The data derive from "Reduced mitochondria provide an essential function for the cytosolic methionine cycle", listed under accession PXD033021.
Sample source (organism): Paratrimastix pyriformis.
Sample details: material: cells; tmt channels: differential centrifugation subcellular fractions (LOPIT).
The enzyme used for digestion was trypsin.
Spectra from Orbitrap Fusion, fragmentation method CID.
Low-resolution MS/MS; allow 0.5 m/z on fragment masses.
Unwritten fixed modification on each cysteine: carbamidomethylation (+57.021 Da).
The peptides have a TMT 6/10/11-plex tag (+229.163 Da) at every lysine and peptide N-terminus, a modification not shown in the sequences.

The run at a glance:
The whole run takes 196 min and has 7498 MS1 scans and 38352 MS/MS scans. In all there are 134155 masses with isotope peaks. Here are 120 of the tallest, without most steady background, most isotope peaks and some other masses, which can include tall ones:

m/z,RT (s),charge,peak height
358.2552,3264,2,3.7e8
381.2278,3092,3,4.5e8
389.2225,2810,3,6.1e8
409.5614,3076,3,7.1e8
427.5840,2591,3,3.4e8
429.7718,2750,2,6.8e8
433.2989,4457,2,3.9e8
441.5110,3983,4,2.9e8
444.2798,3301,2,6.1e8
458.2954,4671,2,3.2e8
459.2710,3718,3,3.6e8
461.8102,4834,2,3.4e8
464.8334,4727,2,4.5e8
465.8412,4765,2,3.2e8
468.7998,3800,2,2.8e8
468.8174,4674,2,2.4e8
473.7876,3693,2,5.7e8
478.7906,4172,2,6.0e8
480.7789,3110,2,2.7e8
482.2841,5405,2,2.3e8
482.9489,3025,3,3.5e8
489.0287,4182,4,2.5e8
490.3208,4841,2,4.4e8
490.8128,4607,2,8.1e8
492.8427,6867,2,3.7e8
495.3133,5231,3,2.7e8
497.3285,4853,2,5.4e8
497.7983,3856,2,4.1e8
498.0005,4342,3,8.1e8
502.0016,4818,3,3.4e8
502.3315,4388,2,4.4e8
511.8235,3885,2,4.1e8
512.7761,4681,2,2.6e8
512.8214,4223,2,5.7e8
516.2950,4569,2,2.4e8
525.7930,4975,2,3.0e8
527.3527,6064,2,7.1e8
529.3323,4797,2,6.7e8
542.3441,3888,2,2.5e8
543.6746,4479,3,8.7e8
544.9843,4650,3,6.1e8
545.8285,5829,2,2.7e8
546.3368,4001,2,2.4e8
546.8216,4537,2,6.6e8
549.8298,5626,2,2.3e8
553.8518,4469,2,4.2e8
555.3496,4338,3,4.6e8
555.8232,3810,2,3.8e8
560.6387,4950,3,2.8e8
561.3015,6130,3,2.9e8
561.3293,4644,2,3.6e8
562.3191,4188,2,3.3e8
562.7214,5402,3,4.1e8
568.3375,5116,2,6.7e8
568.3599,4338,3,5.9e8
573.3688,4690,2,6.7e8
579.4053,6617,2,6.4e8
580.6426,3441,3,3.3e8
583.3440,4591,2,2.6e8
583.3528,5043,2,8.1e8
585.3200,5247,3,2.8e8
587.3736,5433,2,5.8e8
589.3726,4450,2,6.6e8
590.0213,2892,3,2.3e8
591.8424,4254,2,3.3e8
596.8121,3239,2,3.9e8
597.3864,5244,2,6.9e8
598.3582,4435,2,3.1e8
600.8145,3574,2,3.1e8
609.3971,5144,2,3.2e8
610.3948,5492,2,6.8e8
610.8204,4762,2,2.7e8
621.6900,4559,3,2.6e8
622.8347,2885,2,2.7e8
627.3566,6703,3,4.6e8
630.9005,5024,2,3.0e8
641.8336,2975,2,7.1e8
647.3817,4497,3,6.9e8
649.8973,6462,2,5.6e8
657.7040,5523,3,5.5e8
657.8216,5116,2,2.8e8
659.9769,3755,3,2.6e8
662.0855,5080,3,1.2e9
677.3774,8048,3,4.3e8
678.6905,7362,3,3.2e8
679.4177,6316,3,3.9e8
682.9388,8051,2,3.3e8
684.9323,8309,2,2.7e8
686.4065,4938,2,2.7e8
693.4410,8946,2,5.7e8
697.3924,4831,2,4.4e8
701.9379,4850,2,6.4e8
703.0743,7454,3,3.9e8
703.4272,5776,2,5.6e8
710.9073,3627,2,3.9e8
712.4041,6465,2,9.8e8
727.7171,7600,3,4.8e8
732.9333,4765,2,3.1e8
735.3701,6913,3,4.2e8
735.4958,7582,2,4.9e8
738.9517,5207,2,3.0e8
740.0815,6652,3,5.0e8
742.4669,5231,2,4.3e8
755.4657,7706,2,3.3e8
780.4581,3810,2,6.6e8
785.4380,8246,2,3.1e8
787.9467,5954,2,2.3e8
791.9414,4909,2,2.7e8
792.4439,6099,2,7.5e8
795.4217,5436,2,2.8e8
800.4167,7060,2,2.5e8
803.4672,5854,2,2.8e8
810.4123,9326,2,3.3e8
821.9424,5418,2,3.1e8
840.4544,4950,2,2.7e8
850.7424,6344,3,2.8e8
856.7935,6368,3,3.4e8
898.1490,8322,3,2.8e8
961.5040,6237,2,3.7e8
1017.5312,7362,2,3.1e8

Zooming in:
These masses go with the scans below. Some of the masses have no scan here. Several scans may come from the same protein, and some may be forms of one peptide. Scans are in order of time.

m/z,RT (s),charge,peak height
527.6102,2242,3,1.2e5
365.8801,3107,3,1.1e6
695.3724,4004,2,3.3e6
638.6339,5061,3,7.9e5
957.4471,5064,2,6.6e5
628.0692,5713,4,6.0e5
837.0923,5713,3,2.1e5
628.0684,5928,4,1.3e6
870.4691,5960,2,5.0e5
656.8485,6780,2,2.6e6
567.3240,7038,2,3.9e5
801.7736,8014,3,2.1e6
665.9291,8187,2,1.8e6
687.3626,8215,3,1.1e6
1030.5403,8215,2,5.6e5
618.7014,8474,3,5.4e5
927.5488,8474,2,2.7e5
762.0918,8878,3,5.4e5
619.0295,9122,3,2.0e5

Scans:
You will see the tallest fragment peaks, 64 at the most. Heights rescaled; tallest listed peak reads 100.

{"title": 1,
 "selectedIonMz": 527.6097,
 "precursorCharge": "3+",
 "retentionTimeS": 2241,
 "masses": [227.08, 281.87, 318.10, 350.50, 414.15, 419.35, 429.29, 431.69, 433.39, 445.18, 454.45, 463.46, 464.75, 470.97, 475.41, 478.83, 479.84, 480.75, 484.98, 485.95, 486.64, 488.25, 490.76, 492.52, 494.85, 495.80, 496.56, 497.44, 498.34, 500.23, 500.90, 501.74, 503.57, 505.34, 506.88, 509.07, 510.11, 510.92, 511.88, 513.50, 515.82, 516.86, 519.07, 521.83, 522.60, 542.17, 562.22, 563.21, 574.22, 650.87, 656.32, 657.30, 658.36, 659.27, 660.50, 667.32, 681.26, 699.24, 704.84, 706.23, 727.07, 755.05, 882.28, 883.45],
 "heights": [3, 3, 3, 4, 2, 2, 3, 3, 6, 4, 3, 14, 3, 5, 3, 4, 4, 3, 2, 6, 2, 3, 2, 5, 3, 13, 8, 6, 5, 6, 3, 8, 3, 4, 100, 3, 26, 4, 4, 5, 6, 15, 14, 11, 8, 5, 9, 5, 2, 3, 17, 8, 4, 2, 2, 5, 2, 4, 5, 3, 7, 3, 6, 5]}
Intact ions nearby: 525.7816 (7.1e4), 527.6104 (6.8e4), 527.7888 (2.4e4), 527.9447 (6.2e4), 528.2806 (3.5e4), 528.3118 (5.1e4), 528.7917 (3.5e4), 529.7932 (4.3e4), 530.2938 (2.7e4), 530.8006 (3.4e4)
Interpreted peaks: -
Peptide: none found

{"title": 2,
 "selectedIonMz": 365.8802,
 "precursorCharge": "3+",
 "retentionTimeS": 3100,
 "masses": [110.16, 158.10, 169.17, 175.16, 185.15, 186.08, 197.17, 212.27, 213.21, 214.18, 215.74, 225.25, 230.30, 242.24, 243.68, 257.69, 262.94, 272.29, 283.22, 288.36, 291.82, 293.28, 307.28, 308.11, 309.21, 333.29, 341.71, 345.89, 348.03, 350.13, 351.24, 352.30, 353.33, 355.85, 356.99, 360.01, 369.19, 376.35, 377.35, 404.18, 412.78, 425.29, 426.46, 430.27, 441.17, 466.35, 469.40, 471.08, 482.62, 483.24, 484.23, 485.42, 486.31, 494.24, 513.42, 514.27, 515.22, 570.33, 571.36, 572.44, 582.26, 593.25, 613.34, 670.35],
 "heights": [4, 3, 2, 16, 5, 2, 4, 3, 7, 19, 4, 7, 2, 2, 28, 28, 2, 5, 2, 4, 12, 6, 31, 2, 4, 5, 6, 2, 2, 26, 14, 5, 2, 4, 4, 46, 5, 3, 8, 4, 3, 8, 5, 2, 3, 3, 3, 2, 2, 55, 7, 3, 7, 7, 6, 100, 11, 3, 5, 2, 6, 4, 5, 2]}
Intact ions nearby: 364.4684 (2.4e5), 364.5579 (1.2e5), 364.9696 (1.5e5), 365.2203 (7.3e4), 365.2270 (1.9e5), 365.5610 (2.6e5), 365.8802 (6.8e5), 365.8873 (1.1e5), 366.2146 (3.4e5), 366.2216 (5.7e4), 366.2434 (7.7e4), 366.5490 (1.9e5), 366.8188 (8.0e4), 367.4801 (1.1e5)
Interpreted peaks: 175.16 = y1; 272.29 = y2; 369.19 = y3; 483.24 = y4; 582.26 = y5; 291.82 = y5++; 377.35 = b1; 514.27 = b2; 257.69 = b2++; 613.34 = b3; 307.28 = b3++; 486.31 = a2; 110.16 = immonium H; 484.23 = y4 isotope; 515.22 = b2 isotope
Peptide: FHVNPPR [99%]
Protein: Lysophosphatidylcholine acyltransferase 2 (PAPYR_711, A0ABQ8UU98)

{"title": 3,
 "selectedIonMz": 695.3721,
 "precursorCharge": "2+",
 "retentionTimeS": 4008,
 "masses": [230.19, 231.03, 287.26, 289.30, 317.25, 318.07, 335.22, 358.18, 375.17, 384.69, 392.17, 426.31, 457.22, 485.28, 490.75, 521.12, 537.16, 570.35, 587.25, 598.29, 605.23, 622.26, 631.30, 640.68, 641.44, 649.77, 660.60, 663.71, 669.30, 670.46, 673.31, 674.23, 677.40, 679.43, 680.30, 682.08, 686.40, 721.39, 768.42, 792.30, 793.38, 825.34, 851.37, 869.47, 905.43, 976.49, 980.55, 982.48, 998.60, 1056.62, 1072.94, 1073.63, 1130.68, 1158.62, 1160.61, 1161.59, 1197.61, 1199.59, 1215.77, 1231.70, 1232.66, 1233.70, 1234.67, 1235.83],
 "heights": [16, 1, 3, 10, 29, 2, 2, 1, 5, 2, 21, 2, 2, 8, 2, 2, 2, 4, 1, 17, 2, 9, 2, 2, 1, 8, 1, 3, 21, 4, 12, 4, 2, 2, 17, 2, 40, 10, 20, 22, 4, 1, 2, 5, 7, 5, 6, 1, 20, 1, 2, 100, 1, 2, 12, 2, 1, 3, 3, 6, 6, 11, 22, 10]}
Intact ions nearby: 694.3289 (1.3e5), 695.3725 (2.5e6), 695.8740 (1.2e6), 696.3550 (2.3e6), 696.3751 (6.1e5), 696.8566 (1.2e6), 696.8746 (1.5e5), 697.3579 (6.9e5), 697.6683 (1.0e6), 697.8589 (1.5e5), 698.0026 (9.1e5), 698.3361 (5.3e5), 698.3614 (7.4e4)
Interpreted peaks: 392.17 = y3; 622.26 = y5; 721.39 = y6; 792.30 = y7; 905.43 = y8; 976.49 = y9; 1073.63 = y10; 317.25 = b1; 485.28 = b3; 598.29 = b4; 669.30 = b5; 768.42 = b6; 869.47 = b7; 998.60 = b8; 1158.62 = b9; 1215.77 = b10; 375.17 = y3-NH3; 605.23 = y5-NH3; 980.55 = b8-H2O; 289.30 = a1; 457.22 = a3; 570.35 = a4; 686.40 = parent-H2O++; 670.46 = b5 isotope; 793.38 = y7 isotope
Peptide: SPAIAVTECGR [99%]
Protein: SPRY domain-containing protein (PAPYR_3479, A0ABQ8UUN5)

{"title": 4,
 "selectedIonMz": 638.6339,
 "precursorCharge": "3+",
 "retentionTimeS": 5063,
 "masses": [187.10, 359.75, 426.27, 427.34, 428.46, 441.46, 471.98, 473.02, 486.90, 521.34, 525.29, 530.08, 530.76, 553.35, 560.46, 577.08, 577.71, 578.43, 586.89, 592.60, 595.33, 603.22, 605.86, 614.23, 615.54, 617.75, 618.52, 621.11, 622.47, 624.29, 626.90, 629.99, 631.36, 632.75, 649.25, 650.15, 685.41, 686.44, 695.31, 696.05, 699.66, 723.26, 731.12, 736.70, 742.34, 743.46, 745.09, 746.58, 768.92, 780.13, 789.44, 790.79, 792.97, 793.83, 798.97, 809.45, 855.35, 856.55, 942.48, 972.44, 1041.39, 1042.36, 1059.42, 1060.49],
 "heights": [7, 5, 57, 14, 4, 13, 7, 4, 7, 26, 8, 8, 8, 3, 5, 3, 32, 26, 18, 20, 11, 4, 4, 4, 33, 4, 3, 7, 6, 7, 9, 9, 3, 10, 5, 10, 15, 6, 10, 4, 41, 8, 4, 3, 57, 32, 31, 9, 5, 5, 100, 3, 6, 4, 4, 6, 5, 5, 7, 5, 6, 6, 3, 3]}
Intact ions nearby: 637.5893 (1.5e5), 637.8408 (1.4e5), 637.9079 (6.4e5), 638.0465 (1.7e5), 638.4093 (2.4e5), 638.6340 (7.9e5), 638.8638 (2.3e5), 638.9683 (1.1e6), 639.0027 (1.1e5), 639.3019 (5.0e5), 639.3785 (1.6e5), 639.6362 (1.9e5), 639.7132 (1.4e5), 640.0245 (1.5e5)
Interpreted peaks: 426.27 = y4; 525.29 = y5; 685.41 = y6; 742.34 = y7; 855.35 = y8; 942.48 = y9; 471.98 = y9++; 553.35 = y10++; 649.25 = b4; 809.45 = b5; 972.44 = b6; 1059.42 = b7; 530.08 = b7++; 586.89 = b8++; 615.54 = b9++; 695.31 = b10++; 745.09 = b11++; 631.36 = b4-H2O; 521.34 = b7-H2O++; 577.71 = b8-H2O++; 632.75 = parent-H2O+++; 427.34 = y4 isotope; 743.46 = y7 isotope
Peptide: TTGCCYSLGCVPGPR [99%]
Protein: SPRY domain-containing protein (PAPYR_3479, A0ABQ8UUN5)

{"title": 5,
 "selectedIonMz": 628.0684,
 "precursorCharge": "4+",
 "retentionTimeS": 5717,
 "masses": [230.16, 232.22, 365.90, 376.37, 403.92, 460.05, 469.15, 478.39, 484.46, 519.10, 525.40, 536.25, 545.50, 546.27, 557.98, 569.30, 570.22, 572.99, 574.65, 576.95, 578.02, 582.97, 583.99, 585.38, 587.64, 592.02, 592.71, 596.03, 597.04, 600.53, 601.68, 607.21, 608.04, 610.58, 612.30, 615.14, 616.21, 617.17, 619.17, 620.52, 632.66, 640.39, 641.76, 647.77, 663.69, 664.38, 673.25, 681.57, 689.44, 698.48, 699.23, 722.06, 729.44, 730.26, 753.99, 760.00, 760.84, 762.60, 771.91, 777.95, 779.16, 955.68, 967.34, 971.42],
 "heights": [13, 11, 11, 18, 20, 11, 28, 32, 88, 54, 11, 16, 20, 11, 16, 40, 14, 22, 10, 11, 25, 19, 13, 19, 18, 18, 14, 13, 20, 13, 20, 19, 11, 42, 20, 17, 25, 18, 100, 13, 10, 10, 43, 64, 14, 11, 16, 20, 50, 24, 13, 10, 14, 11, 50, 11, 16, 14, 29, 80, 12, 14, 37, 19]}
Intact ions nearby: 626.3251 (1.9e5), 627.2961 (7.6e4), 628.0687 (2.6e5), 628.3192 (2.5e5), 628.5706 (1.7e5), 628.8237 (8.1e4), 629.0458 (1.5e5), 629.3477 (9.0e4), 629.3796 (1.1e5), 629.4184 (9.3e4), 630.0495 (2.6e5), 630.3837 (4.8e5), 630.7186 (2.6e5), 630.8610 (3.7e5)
Interpreted peaks: 232.22 = y2; 585.38 = y5; 967.34 = y9; 557.98 = y10++; 729.44 = y13++; 777.95 = y14++; 519.10 = y14+++; 647.77 = y18+++; 569.30 = b3; 478.39 = b7++; 641.76 = b10++; 698.48 = b11++; 771.91 = b12++; 689.44 = b11-H2O++; 484.46 = y4 or y9++; 570.22 = b3 isotope
Peptide: THTPGTMPMVIFPEGVTHN[Deamidated]GR [85%]
Protein: Lysophosphatidylcholine acyltransferase 2 (PAPYR_711, A0ABQ8UU98)

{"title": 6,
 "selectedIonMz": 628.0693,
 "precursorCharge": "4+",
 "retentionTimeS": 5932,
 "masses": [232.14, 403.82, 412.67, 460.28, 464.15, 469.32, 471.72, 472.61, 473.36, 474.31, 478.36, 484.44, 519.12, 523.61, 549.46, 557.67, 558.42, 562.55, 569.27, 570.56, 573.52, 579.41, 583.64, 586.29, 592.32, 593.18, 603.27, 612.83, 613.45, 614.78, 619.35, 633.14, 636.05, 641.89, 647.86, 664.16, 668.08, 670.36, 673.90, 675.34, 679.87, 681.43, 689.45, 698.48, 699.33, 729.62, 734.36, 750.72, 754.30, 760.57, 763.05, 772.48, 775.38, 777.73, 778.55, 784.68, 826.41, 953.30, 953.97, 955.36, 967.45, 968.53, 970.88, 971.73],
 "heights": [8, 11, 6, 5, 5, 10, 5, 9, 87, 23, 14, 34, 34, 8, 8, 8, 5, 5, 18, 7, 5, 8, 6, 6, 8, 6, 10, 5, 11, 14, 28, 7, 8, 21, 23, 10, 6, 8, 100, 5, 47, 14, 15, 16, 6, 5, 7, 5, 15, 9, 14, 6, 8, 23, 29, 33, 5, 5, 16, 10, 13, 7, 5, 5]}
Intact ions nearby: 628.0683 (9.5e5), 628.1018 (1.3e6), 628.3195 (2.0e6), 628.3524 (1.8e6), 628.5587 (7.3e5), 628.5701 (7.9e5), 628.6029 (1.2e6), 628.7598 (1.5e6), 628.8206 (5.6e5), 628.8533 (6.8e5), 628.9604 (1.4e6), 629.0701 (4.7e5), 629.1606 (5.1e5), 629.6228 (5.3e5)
The same precursor as scan 5, but 4 min later. The peaks in common include scan 5's b11++, y2, y9, y10++, y13++, y14++, y14+++ and y18+++.
Interpreted peaks: 232.14 = y2; 967.45 = y9; 557.67 = y10++; 614.78 = y11++; 664.16 = y12++; 729.62 = y13++; 777.73 = y14++; 519.12 = y14+++; 970.88 = y18++; 647.86 = y18+++; 681.43 = y19+++; 569.27 = b3; 955.36 = b7; 478.36 = b7++; 592.32 = b9++; 641.89 = b10++; 698.48 = b11++; 689.45 = b11-H2O++; 763.05 = b12-H2O++; 953.97 = b16-H2O++; 484.44 = y4 or y9++; 968.53 = y9 isotope
Peptide: THTPGTMPMVIFPEGVTHN[Deamidated]GR [75%]
Protein: Lysophosphatidylcholine acyltransferase 2 (PAPYR_711, A0ABQ8UU98), if the peptide is right

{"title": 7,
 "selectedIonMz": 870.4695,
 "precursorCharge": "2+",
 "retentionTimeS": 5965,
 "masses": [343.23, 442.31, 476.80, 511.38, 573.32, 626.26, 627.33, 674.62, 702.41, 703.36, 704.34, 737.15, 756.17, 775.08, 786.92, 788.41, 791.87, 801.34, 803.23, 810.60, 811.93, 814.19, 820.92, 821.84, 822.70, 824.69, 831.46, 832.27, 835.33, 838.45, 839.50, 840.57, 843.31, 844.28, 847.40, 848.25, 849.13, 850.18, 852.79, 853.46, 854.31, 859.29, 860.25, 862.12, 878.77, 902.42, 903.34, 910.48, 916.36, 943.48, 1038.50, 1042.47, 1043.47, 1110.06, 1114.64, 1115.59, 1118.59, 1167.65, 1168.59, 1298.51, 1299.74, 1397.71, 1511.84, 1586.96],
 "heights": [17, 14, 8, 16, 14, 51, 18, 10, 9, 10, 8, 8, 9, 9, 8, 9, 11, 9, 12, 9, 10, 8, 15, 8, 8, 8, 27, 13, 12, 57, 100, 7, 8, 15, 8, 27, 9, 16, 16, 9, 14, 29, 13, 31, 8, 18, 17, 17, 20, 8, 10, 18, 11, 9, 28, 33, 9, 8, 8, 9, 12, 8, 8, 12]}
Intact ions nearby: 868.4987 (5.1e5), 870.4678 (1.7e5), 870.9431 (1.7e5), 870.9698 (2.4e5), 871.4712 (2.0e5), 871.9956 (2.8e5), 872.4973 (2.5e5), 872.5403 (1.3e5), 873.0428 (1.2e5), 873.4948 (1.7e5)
Interpreted peaks: 626.26 = y3; 838.45 = y5; 1038.50 = y7; 1167.65 = y8; 1298.51 = y9; 1397.71 = y10; 343.23 = b1; 442.31 = b2; 573.32 = b3; 702.41 = b4; 831.46 = b5; 902.42 = b6; 1114.64 = b8; 627.33 = y3 isotope; 832.27 = b5 isotope
Peptide: LVMEEAPDSYK [99%]
Protein: RNA-splicing ligase RtcB homolog (PAPYR_5177, A0ABQ8UI47)

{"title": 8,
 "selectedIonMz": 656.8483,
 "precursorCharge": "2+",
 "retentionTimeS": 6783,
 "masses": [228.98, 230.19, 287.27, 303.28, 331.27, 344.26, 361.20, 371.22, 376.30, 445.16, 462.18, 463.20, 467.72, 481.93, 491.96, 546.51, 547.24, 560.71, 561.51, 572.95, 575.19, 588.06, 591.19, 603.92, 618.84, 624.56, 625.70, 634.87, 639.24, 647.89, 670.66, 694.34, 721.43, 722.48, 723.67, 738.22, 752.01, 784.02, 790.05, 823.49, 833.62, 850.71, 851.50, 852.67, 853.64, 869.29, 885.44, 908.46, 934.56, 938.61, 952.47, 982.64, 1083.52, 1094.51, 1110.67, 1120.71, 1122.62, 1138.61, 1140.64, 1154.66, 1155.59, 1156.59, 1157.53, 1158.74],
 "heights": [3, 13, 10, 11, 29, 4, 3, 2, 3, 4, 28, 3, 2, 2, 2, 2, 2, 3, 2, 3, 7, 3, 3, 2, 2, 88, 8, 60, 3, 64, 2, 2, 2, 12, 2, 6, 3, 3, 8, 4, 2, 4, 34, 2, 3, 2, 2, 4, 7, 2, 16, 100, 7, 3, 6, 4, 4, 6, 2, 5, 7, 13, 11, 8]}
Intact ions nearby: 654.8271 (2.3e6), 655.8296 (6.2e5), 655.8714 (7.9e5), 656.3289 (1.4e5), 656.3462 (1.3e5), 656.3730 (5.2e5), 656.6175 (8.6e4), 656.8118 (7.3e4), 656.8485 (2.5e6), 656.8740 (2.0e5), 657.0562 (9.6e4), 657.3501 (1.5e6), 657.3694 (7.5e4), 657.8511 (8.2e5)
Interpreted peaks: 361.20 = y2; 462.18 = y3; 591.19 = y4; 982.64 = y7; 331.27 = b1; 575.19 = b3; 722.48 = b4; 851.50 = b5; 952.47 = b6; 1138.61 = b7; 344.26 = y2-NH3; 445.16 = y3-NH3; 287.27 = y4-H2O++; 721.43 = y5-NH3; 934.56 = b6-H2O; 1120.71 = b7-H2O; 303.28 = a1; 823.49 = a5; 1110.67 = a7; 647.89 = parent-H2O++; 463.20 = y3 isotope; 723.67 = b4 isotope; 852.67 = b5 isotope
Peptide: TPFFETWR [99%]
Protein: Aldose reductase B (PAPYR_4129, A0ABQ8UNY3)

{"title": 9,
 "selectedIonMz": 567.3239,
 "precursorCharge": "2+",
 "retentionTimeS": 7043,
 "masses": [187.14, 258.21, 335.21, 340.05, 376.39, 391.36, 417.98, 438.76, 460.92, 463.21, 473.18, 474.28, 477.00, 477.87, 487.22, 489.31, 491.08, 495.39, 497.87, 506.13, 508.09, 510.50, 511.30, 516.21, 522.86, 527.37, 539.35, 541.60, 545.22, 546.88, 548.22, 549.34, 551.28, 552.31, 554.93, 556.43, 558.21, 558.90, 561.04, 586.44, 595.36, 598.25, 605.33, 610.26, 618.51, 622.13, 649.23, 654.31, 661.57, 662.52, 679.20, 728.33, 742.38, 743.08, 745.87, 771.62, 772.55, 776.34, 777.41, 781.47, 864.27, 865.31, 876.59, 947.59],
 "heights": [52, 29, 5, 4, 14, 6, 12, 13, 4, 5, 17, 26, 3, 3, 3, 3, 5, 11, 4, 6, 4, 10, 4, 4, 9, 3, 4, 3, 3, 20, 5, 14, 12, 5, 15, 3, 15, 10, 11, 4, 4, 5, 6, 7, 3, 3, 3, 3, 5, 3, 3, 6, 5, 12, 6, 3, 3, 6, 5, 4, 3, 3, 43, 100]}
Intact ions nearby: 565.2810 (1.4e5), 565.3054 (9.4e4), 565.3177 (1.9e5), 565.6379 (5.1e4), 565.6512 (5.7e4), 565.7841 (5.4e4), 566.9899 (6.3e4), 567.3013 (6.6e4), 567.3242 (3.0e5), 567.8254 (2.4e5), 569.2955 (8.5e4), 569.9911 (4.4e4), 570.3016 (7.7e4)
Interpreted peaks: -
Peptide: unidentified

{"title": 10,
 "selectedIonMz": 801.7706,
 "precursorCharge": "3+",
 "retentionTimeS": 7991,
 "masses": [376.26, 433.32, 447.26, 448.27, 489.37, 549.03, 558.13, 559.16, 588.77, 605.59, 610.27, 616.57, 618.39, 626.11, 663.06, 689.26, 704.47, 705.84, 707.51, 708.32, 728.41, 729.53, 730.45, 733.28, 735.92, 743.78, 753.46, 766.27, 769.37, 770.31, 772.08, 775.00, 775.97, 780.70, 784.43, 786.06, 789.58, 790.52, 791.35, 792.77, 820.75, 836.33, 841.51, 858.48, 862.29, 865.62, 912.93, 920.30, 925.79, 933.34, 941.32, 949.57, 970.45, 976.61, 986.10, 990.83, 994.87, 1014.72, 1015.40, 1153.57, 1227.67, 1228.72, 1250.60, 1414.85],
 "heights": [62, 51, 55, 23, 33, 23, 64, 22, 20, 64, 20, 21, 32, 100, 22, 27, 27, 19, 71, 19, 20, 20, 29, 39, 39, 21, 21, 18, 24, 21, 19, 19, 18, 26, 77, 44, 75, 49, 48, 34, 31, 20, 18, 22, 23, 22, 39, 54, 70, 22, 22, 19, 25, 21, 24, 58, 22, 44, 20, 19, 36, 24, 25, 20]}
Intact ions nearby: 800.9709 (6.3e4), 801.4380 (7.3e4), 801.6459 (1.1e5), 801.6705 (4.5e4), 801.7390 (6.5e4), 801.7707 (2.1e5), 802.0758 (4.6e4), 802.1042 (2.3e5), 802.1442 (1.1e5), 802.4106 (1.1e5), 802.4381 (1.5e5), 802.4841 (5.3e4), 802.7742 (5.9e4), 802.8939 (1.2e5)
Interpreted peaks: 376.26 = y1; 433.32 = y2; 618.39 = y4; 733.28 = y5; 933.34 = y7; 588.77 = y9++; 689.26 = y11++; 728.41 = b5; 970.45 = b7; 558.13 = b9++; 1227.67 = b10; 707.51 = b11++; 735.92 = b12++; 986.10 = b17++; 1014.72 = b18++; 549.03 = b9-H2O++; 605.59 = b10-H2O++; 912.93 = b16-H2O++; 1228.72 = b10 isotope
Peptide: LGTQVELGSLWGAEDGQGK [99%]
Protein: HECT domain-containing protein (PAPYR_5759, A0ABQ8UIC6)

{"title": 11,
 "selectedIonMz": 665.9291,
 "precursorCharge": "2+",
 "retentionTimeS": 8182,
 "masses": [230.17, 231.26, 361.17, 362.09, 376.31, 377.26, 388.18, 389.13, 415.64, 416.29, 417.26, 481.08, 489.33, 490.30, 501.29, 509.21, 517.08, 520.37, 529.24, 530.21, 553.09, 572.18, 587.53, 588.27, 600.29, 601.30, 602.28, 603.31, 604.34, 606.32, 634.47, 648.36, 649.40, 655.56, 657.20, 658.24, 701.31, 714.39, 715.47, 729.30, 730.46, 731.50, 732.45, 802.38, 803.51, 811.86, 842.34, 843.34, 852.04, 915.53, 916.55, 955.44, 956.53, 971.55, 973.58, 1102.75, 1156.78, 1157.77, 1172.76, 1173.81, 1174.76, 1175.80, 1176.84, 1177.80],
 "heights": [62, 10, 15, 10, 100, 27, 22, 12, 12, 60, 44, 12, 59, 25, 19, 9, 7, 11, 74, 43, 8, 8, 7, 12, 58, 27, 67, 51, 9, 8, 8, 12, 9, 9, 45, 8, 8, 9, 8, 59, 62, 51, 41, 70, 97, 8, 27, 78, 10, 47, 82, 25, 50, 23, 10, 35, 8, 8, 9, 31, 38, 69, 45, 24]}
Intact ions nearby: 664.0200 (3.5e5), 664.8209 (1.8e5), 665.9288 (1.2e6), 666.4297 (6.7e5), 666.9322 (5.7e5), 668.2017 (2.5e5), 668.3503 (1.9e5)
Interpreted peaks: 376.31 = y1; 489.33 = y2; 602.28 = y3; 802.38 = y5; 915.53 = y6; 416.29 = b1; 529.24 = b2; 600.29 = b3; 729.30 = b4; 842.34 = b5; 955.44 = b6; 714.39 = y4-NH3; 388.18 = a1; 501.29 = a2; 572.18 = a3; 701.31 = a4; 657.20 = parent-H2O++; 377.26 = y1 isotope; 490.30 = y2 isotope; 601.30 = b3 isotope
Peptide: WLAELIK [99%]
Protein: Calponin-homology (CH) domain-containing protein (PAPYR_7456, A0ABQ8UIQ5)

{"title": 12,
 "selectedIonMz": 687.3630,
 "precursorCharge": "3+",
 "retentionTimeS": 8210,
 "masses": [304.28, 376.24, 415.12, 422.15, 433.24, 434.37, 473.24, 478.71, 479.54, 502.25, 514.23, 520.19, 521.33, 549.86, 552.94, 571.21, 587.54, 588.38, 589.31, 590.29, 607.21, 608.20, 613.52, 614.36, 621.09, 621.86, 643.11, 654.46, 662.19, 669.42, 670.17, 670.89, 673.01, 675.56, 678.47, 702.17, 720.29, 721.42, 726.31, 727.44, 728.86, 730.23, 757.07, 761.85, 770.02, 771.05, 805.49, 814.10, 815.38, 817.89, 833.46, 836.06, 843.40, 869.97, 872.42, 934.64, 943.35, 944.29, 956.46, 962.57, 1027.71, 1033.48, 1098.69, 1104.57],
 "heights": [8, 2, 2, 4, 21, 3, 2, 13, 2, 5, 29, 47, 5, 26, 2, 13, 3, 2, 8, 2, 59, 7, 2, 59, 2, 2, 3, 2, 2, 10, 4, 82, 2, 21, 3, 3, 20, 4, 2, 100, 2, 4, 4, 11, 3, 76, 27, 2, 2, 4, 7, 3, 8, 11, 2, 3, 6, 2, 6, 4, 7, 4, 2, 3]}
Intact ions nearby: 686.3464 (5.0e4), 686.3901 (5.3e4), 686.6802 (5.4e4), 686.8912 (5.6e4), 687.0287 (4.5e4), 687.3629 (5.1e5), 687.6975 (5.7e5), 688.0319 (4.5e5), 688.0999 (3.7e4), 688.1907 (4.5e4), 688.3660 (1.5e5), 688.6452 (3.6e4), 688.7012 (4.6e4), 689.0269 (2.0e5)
Interpreted peaks: 433.24 = y3; 520.19 = y4; 607.21 = y5; 720.29 = y6; 833.46 = y7; 962.57 = y8; 1033.48 = y9; 1104.57 = y10; 552.94 = y10++; 473.24 = b3; 730.23 = b6; 843.40 = b7; 956.46 = b8; 478.71 = b8++; 514.23 = b9++; 549.86 = b10++; 614.36 = b11++; 670.89 = b12++; 727.44 = b13++; 771.05 = b14++; 415.12 = y3-H2O; 502.25 = y4-H2O; 589.31 = y5-H2O; 761.85 = b14-H2O++; 805.49 = b15-H2O++; 869.97 = b16-H2O++; 304.28 = y5++ or y2; 434.37 = y3 isotope; 521.33 = y4 isotope; 608.20 = y5 isotope; 721.42 = y6 isotope
Peptide: DGAAEGLLAAELLSSEER [99%]
Protein: Uncharacterized protein (PAPYR_9259, A0ABQ8UEF6)

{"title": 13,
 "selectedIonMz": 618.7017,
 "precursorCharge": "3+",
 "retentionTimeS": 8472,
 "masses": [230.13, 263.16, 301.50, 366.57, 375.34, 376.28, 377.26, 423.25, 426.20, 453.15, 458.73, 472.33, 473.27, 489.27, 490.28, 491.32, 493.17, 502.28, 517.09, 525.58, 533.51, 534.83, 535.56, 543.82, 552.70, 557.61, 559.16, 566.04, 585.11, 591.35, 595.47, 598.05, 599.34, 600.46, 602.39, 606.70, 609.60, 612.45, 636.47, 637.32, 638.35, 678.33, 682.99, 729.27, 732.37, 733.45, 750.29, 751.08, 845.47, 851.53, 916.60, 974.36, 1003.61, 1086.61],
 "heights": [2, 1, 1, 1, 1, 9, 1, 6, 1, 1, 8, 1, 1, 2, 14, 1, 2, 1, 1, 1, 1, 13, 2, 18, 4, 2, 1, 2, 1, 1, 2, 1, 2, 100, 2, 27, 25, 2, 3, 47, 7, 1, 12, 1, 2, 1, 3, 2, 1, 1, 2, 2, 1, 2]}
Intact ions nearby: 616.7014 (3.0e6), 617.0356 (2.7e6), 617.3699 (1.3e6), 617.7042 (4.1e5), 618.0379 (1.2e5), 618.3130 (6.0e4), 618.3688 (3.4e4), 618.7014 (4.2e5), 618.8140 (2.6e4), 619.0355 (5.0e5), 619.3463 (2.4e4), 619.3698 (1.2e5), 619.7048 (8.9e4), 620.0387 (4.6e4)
Interpreted peaks: 376.28 = y1; 490.28 = y2; 637.32 = y3; 750.29 = y4; 845.47 = b6; 423.25 = b6++; 458.73 = b7++; 609.60 = b10++; 1086.61 = b9-H2O; 543.82 = b9-H2O++; 600.46 = b10-H2O++; 682.99 = b11++ or y10-H2O++; 377.26 = y1 isotope; 491.32 = y2 isotope; 638.35 = y3 isotope
Peptide: ANGIFLASTIFNK [99%]
Protein: SPRY domain-containing protein (PAPYR_3479, A0ABQ8UUN5)

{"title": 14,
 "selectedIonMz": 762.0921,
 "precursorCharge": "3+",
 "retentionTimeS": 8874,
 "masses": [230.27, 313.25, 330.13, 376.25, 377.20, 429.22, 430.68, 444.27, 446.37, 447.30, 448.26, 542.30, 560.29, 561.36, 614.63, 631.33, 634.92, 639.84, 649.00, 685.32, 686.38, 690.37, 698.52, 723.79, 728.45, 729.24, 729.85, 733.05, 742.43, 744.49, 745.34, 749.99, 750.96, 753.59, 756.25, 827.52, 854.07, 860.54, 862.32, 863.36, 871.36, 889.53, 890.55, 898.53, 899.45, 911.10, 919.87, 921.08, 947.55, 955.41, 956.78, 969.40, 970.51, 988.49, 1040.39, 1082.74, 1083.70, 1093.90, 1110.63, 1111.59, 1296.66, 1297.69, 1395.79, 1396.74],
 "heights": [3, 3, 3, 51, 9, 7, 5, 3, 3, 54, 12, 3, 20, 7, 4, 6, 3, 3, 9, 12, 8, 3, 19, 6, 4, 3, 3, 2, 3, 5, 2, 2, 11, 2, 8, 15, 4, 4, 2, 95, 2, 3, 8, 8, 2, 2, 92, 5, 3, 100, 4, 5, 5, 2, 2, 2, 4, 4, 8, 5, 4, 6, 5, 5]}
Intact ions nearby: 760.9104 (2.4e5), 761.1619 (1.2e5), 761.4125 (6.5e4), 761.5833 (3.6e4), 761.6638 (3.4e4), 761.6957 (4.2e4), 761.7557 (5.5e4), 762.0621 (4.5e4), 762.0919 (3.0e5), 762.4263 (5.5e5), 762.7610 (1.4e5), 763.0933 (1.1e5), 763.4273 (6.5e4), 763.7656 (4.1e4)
Interpreted peaks: 376.25 = y1; 447.30 = y2; 560.29 = y3; 631.33 = y4; 889.53 = y6; 988.49 = y7; 444.27 = b2; 685.32 = b5; 1110.63 = b10; 1296.66 = b11; 649.00 = b11++; 1395.79 = b12; 698.52 = b12++; 827.52 = b14++; 863.36 = b15++; 919.87 = b16++; 955.41 = b17++; 429.22 = y2-H2O; 542.30 = y3-H2O; 742.43 = y5-H2O; 871.36 = y6-H2O; 970.51 = y7-H2O; 377.20 = y1 isotope; 448.26 = y2 isotope; 561.36 = y3 isotope; 1111.59 = b10 isotope; 1396.74 = b12 isotope
Peptide: VDGLAAPEGAWVEEALAK [99%]
Protein: Uncharacterized protein (PAPYR_9259, A0ABQ8UEF6)

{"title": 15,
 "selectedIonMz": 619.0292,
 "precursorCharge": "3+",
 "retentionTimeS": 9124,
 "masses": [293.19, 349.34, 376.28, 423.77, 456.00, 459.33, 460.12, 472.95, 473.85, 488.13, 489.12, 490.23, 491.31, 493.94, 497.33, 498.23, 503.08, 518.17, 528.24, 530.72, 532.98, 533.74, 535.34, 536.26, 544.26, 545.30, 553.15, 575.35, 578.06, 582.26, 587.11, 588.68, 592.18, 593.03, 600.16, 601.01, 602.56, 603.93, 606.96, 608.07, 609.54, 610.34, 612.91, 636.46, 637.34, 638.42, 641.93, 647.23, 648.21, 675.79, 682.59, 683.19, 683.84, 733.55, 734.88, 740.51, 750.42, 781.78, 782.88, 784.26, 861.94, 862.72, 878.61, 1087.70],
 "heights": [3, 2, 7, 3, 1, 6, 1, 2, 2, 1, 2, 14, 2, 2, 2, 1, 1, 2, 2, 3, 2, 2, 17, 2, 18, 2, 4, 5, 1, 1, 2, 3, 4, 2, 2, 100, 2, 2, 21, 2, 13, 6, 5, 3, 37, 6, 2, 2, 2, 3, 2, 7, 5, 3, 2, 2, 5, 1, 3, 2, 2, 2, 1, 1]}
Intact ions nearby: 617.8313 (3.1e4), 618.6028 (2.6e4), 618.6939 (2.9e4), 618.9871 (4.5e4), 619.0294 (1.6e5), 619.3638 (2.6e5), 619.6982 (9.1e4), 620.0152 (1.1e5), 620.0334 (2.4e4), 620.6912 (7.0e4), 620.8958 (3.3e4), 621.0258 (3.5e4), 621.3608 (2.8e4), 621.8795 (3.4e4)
Relative to scan 13, this peptide measures about 0.98 Da heavier. Recurring here: that scan's b10++, y1, y2, y3 and y4.
Interpreted peaks: 376.28 = y1; 490.23 = y2; 637.34 = y3; 750.42 = y4; 423.77 = b6++; 459.33 = b7++; 609.54 = b10++; 544.26 = b9-H2O++; 601.01 = b10-H2O++; 491.31 = y2 isotope; 638.42 = y3 isotope
Peptide: AN[Deamidated]GIFLASTIFNK [90%]
Protein: SPRY domain-containing protein (PAPYR_3479, A0ABQ8UUN5)

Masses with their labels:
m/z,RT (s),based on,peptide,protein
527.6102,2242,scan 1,not assigned,-
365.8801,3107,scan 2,FHVNPPR,Lysophosphatidylcholine acyltransferase 2 (A0ABQ8UU98)
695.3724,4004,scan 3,SPAIAVTECGR,SPRY domain-containing protein (A0ABQ8UUN5)
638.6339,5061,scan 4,TTGCCYSLGCVPGPR,SPRY domain-containing protein (A0ABQ8UUN5)
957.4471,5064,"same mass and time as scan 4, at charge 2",TTGCCYSLGCVPGPR,SPRY domain-containing protein (A0ABQ8UUN5)
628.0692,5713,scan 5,THTPGTMPMVIFPEGVTHN[Deamidated]GR,Lysophosphatidylcholine acyltransferase 2 (A0ABQ8UU98)
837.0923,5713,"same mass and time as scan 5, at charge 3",THTPGTMPMVIFPEGVTHN[Deamidated]GR,Lysophosphatidylcholine acyltransferase 2 (A0ABQ8UU98)
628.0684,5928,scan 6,THTPGTMPMVIFPEGVTHN[Deamidated]GR (uncertain),"Lysophosphatidylcholine acyltransferase 2 (A0ABQ8UU98), if the peptide is right"
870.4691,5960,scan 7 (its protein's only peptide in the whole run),LVMEEAPDSYK,RNA-splicing ligase RtcB homolog (A0ABQ8UI47) (rests on one peptide)
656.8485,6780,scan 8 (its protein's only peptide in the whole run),TPFFETWR,Aldose reductase B (A0ABQ8UNY3) (rests on one peptide)
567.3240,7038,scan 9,not assigned,-
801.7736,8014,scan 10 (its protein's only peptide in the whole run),LGTQVELGSLWGAEDGQGK,HECT domain-containing protein (A0ABQ8UIC6) (rests on one peptide)
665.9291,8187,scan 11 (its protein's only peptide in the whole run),WLAELIK,Calponin-homology (CH) domain-containing protein (A0ABQ8UIQ5) (rests on one peptide)
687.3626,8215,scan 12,DGAAEGLLAAELLSSEER,Uncharacterized protein (A0ABQ8UEF6)
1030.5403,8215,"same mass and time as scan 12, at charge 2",DGAAEGLLAAELLSSEER,Uncharacterized protein (A0ABQ8UEF6)
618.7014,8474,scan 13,ANGIFLASTIFNK,SPRY domain-containing protein (A0ABQ8UUN5)
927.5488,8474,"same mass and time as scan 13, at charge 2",ANGIFLASTIFNK,SPRY domain-containing protein (A0ABQ8UUN5)
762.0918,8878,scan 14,VDGLAAPEGAWVEEALAK,Uncharacterized protein (A0ABQ8UEF6)
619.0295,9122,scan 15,AN[Deamidated]GIFLASTIFNK,SPRY domain-containing protein (A0ABQ8UUN5)

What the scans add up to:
- Scans 2 and 5: 2 peptides of Lysophosphatidylcholine acyltransferase 2 (PAPYR_711, A0ABQ8UU98). These scans cover residues 22-28 and 197-217 of its 350 residues. Scan 6 may belong here too.
- Scans 3, 4, 13 and 15: 3 peptides of SPRY domain-containing protein (PAPYR_3479, A0ABQ8UUN5). These scans cover residues 18-28, 65-79 and 166-178 of its 190 residues.
- Scans 12 and 14: 2 peptides of Uncharacterized protein (PAPYR_9259, A0ABQ8UEF6). These scans cover residues 93-110 and 269-286 of its 423 residues.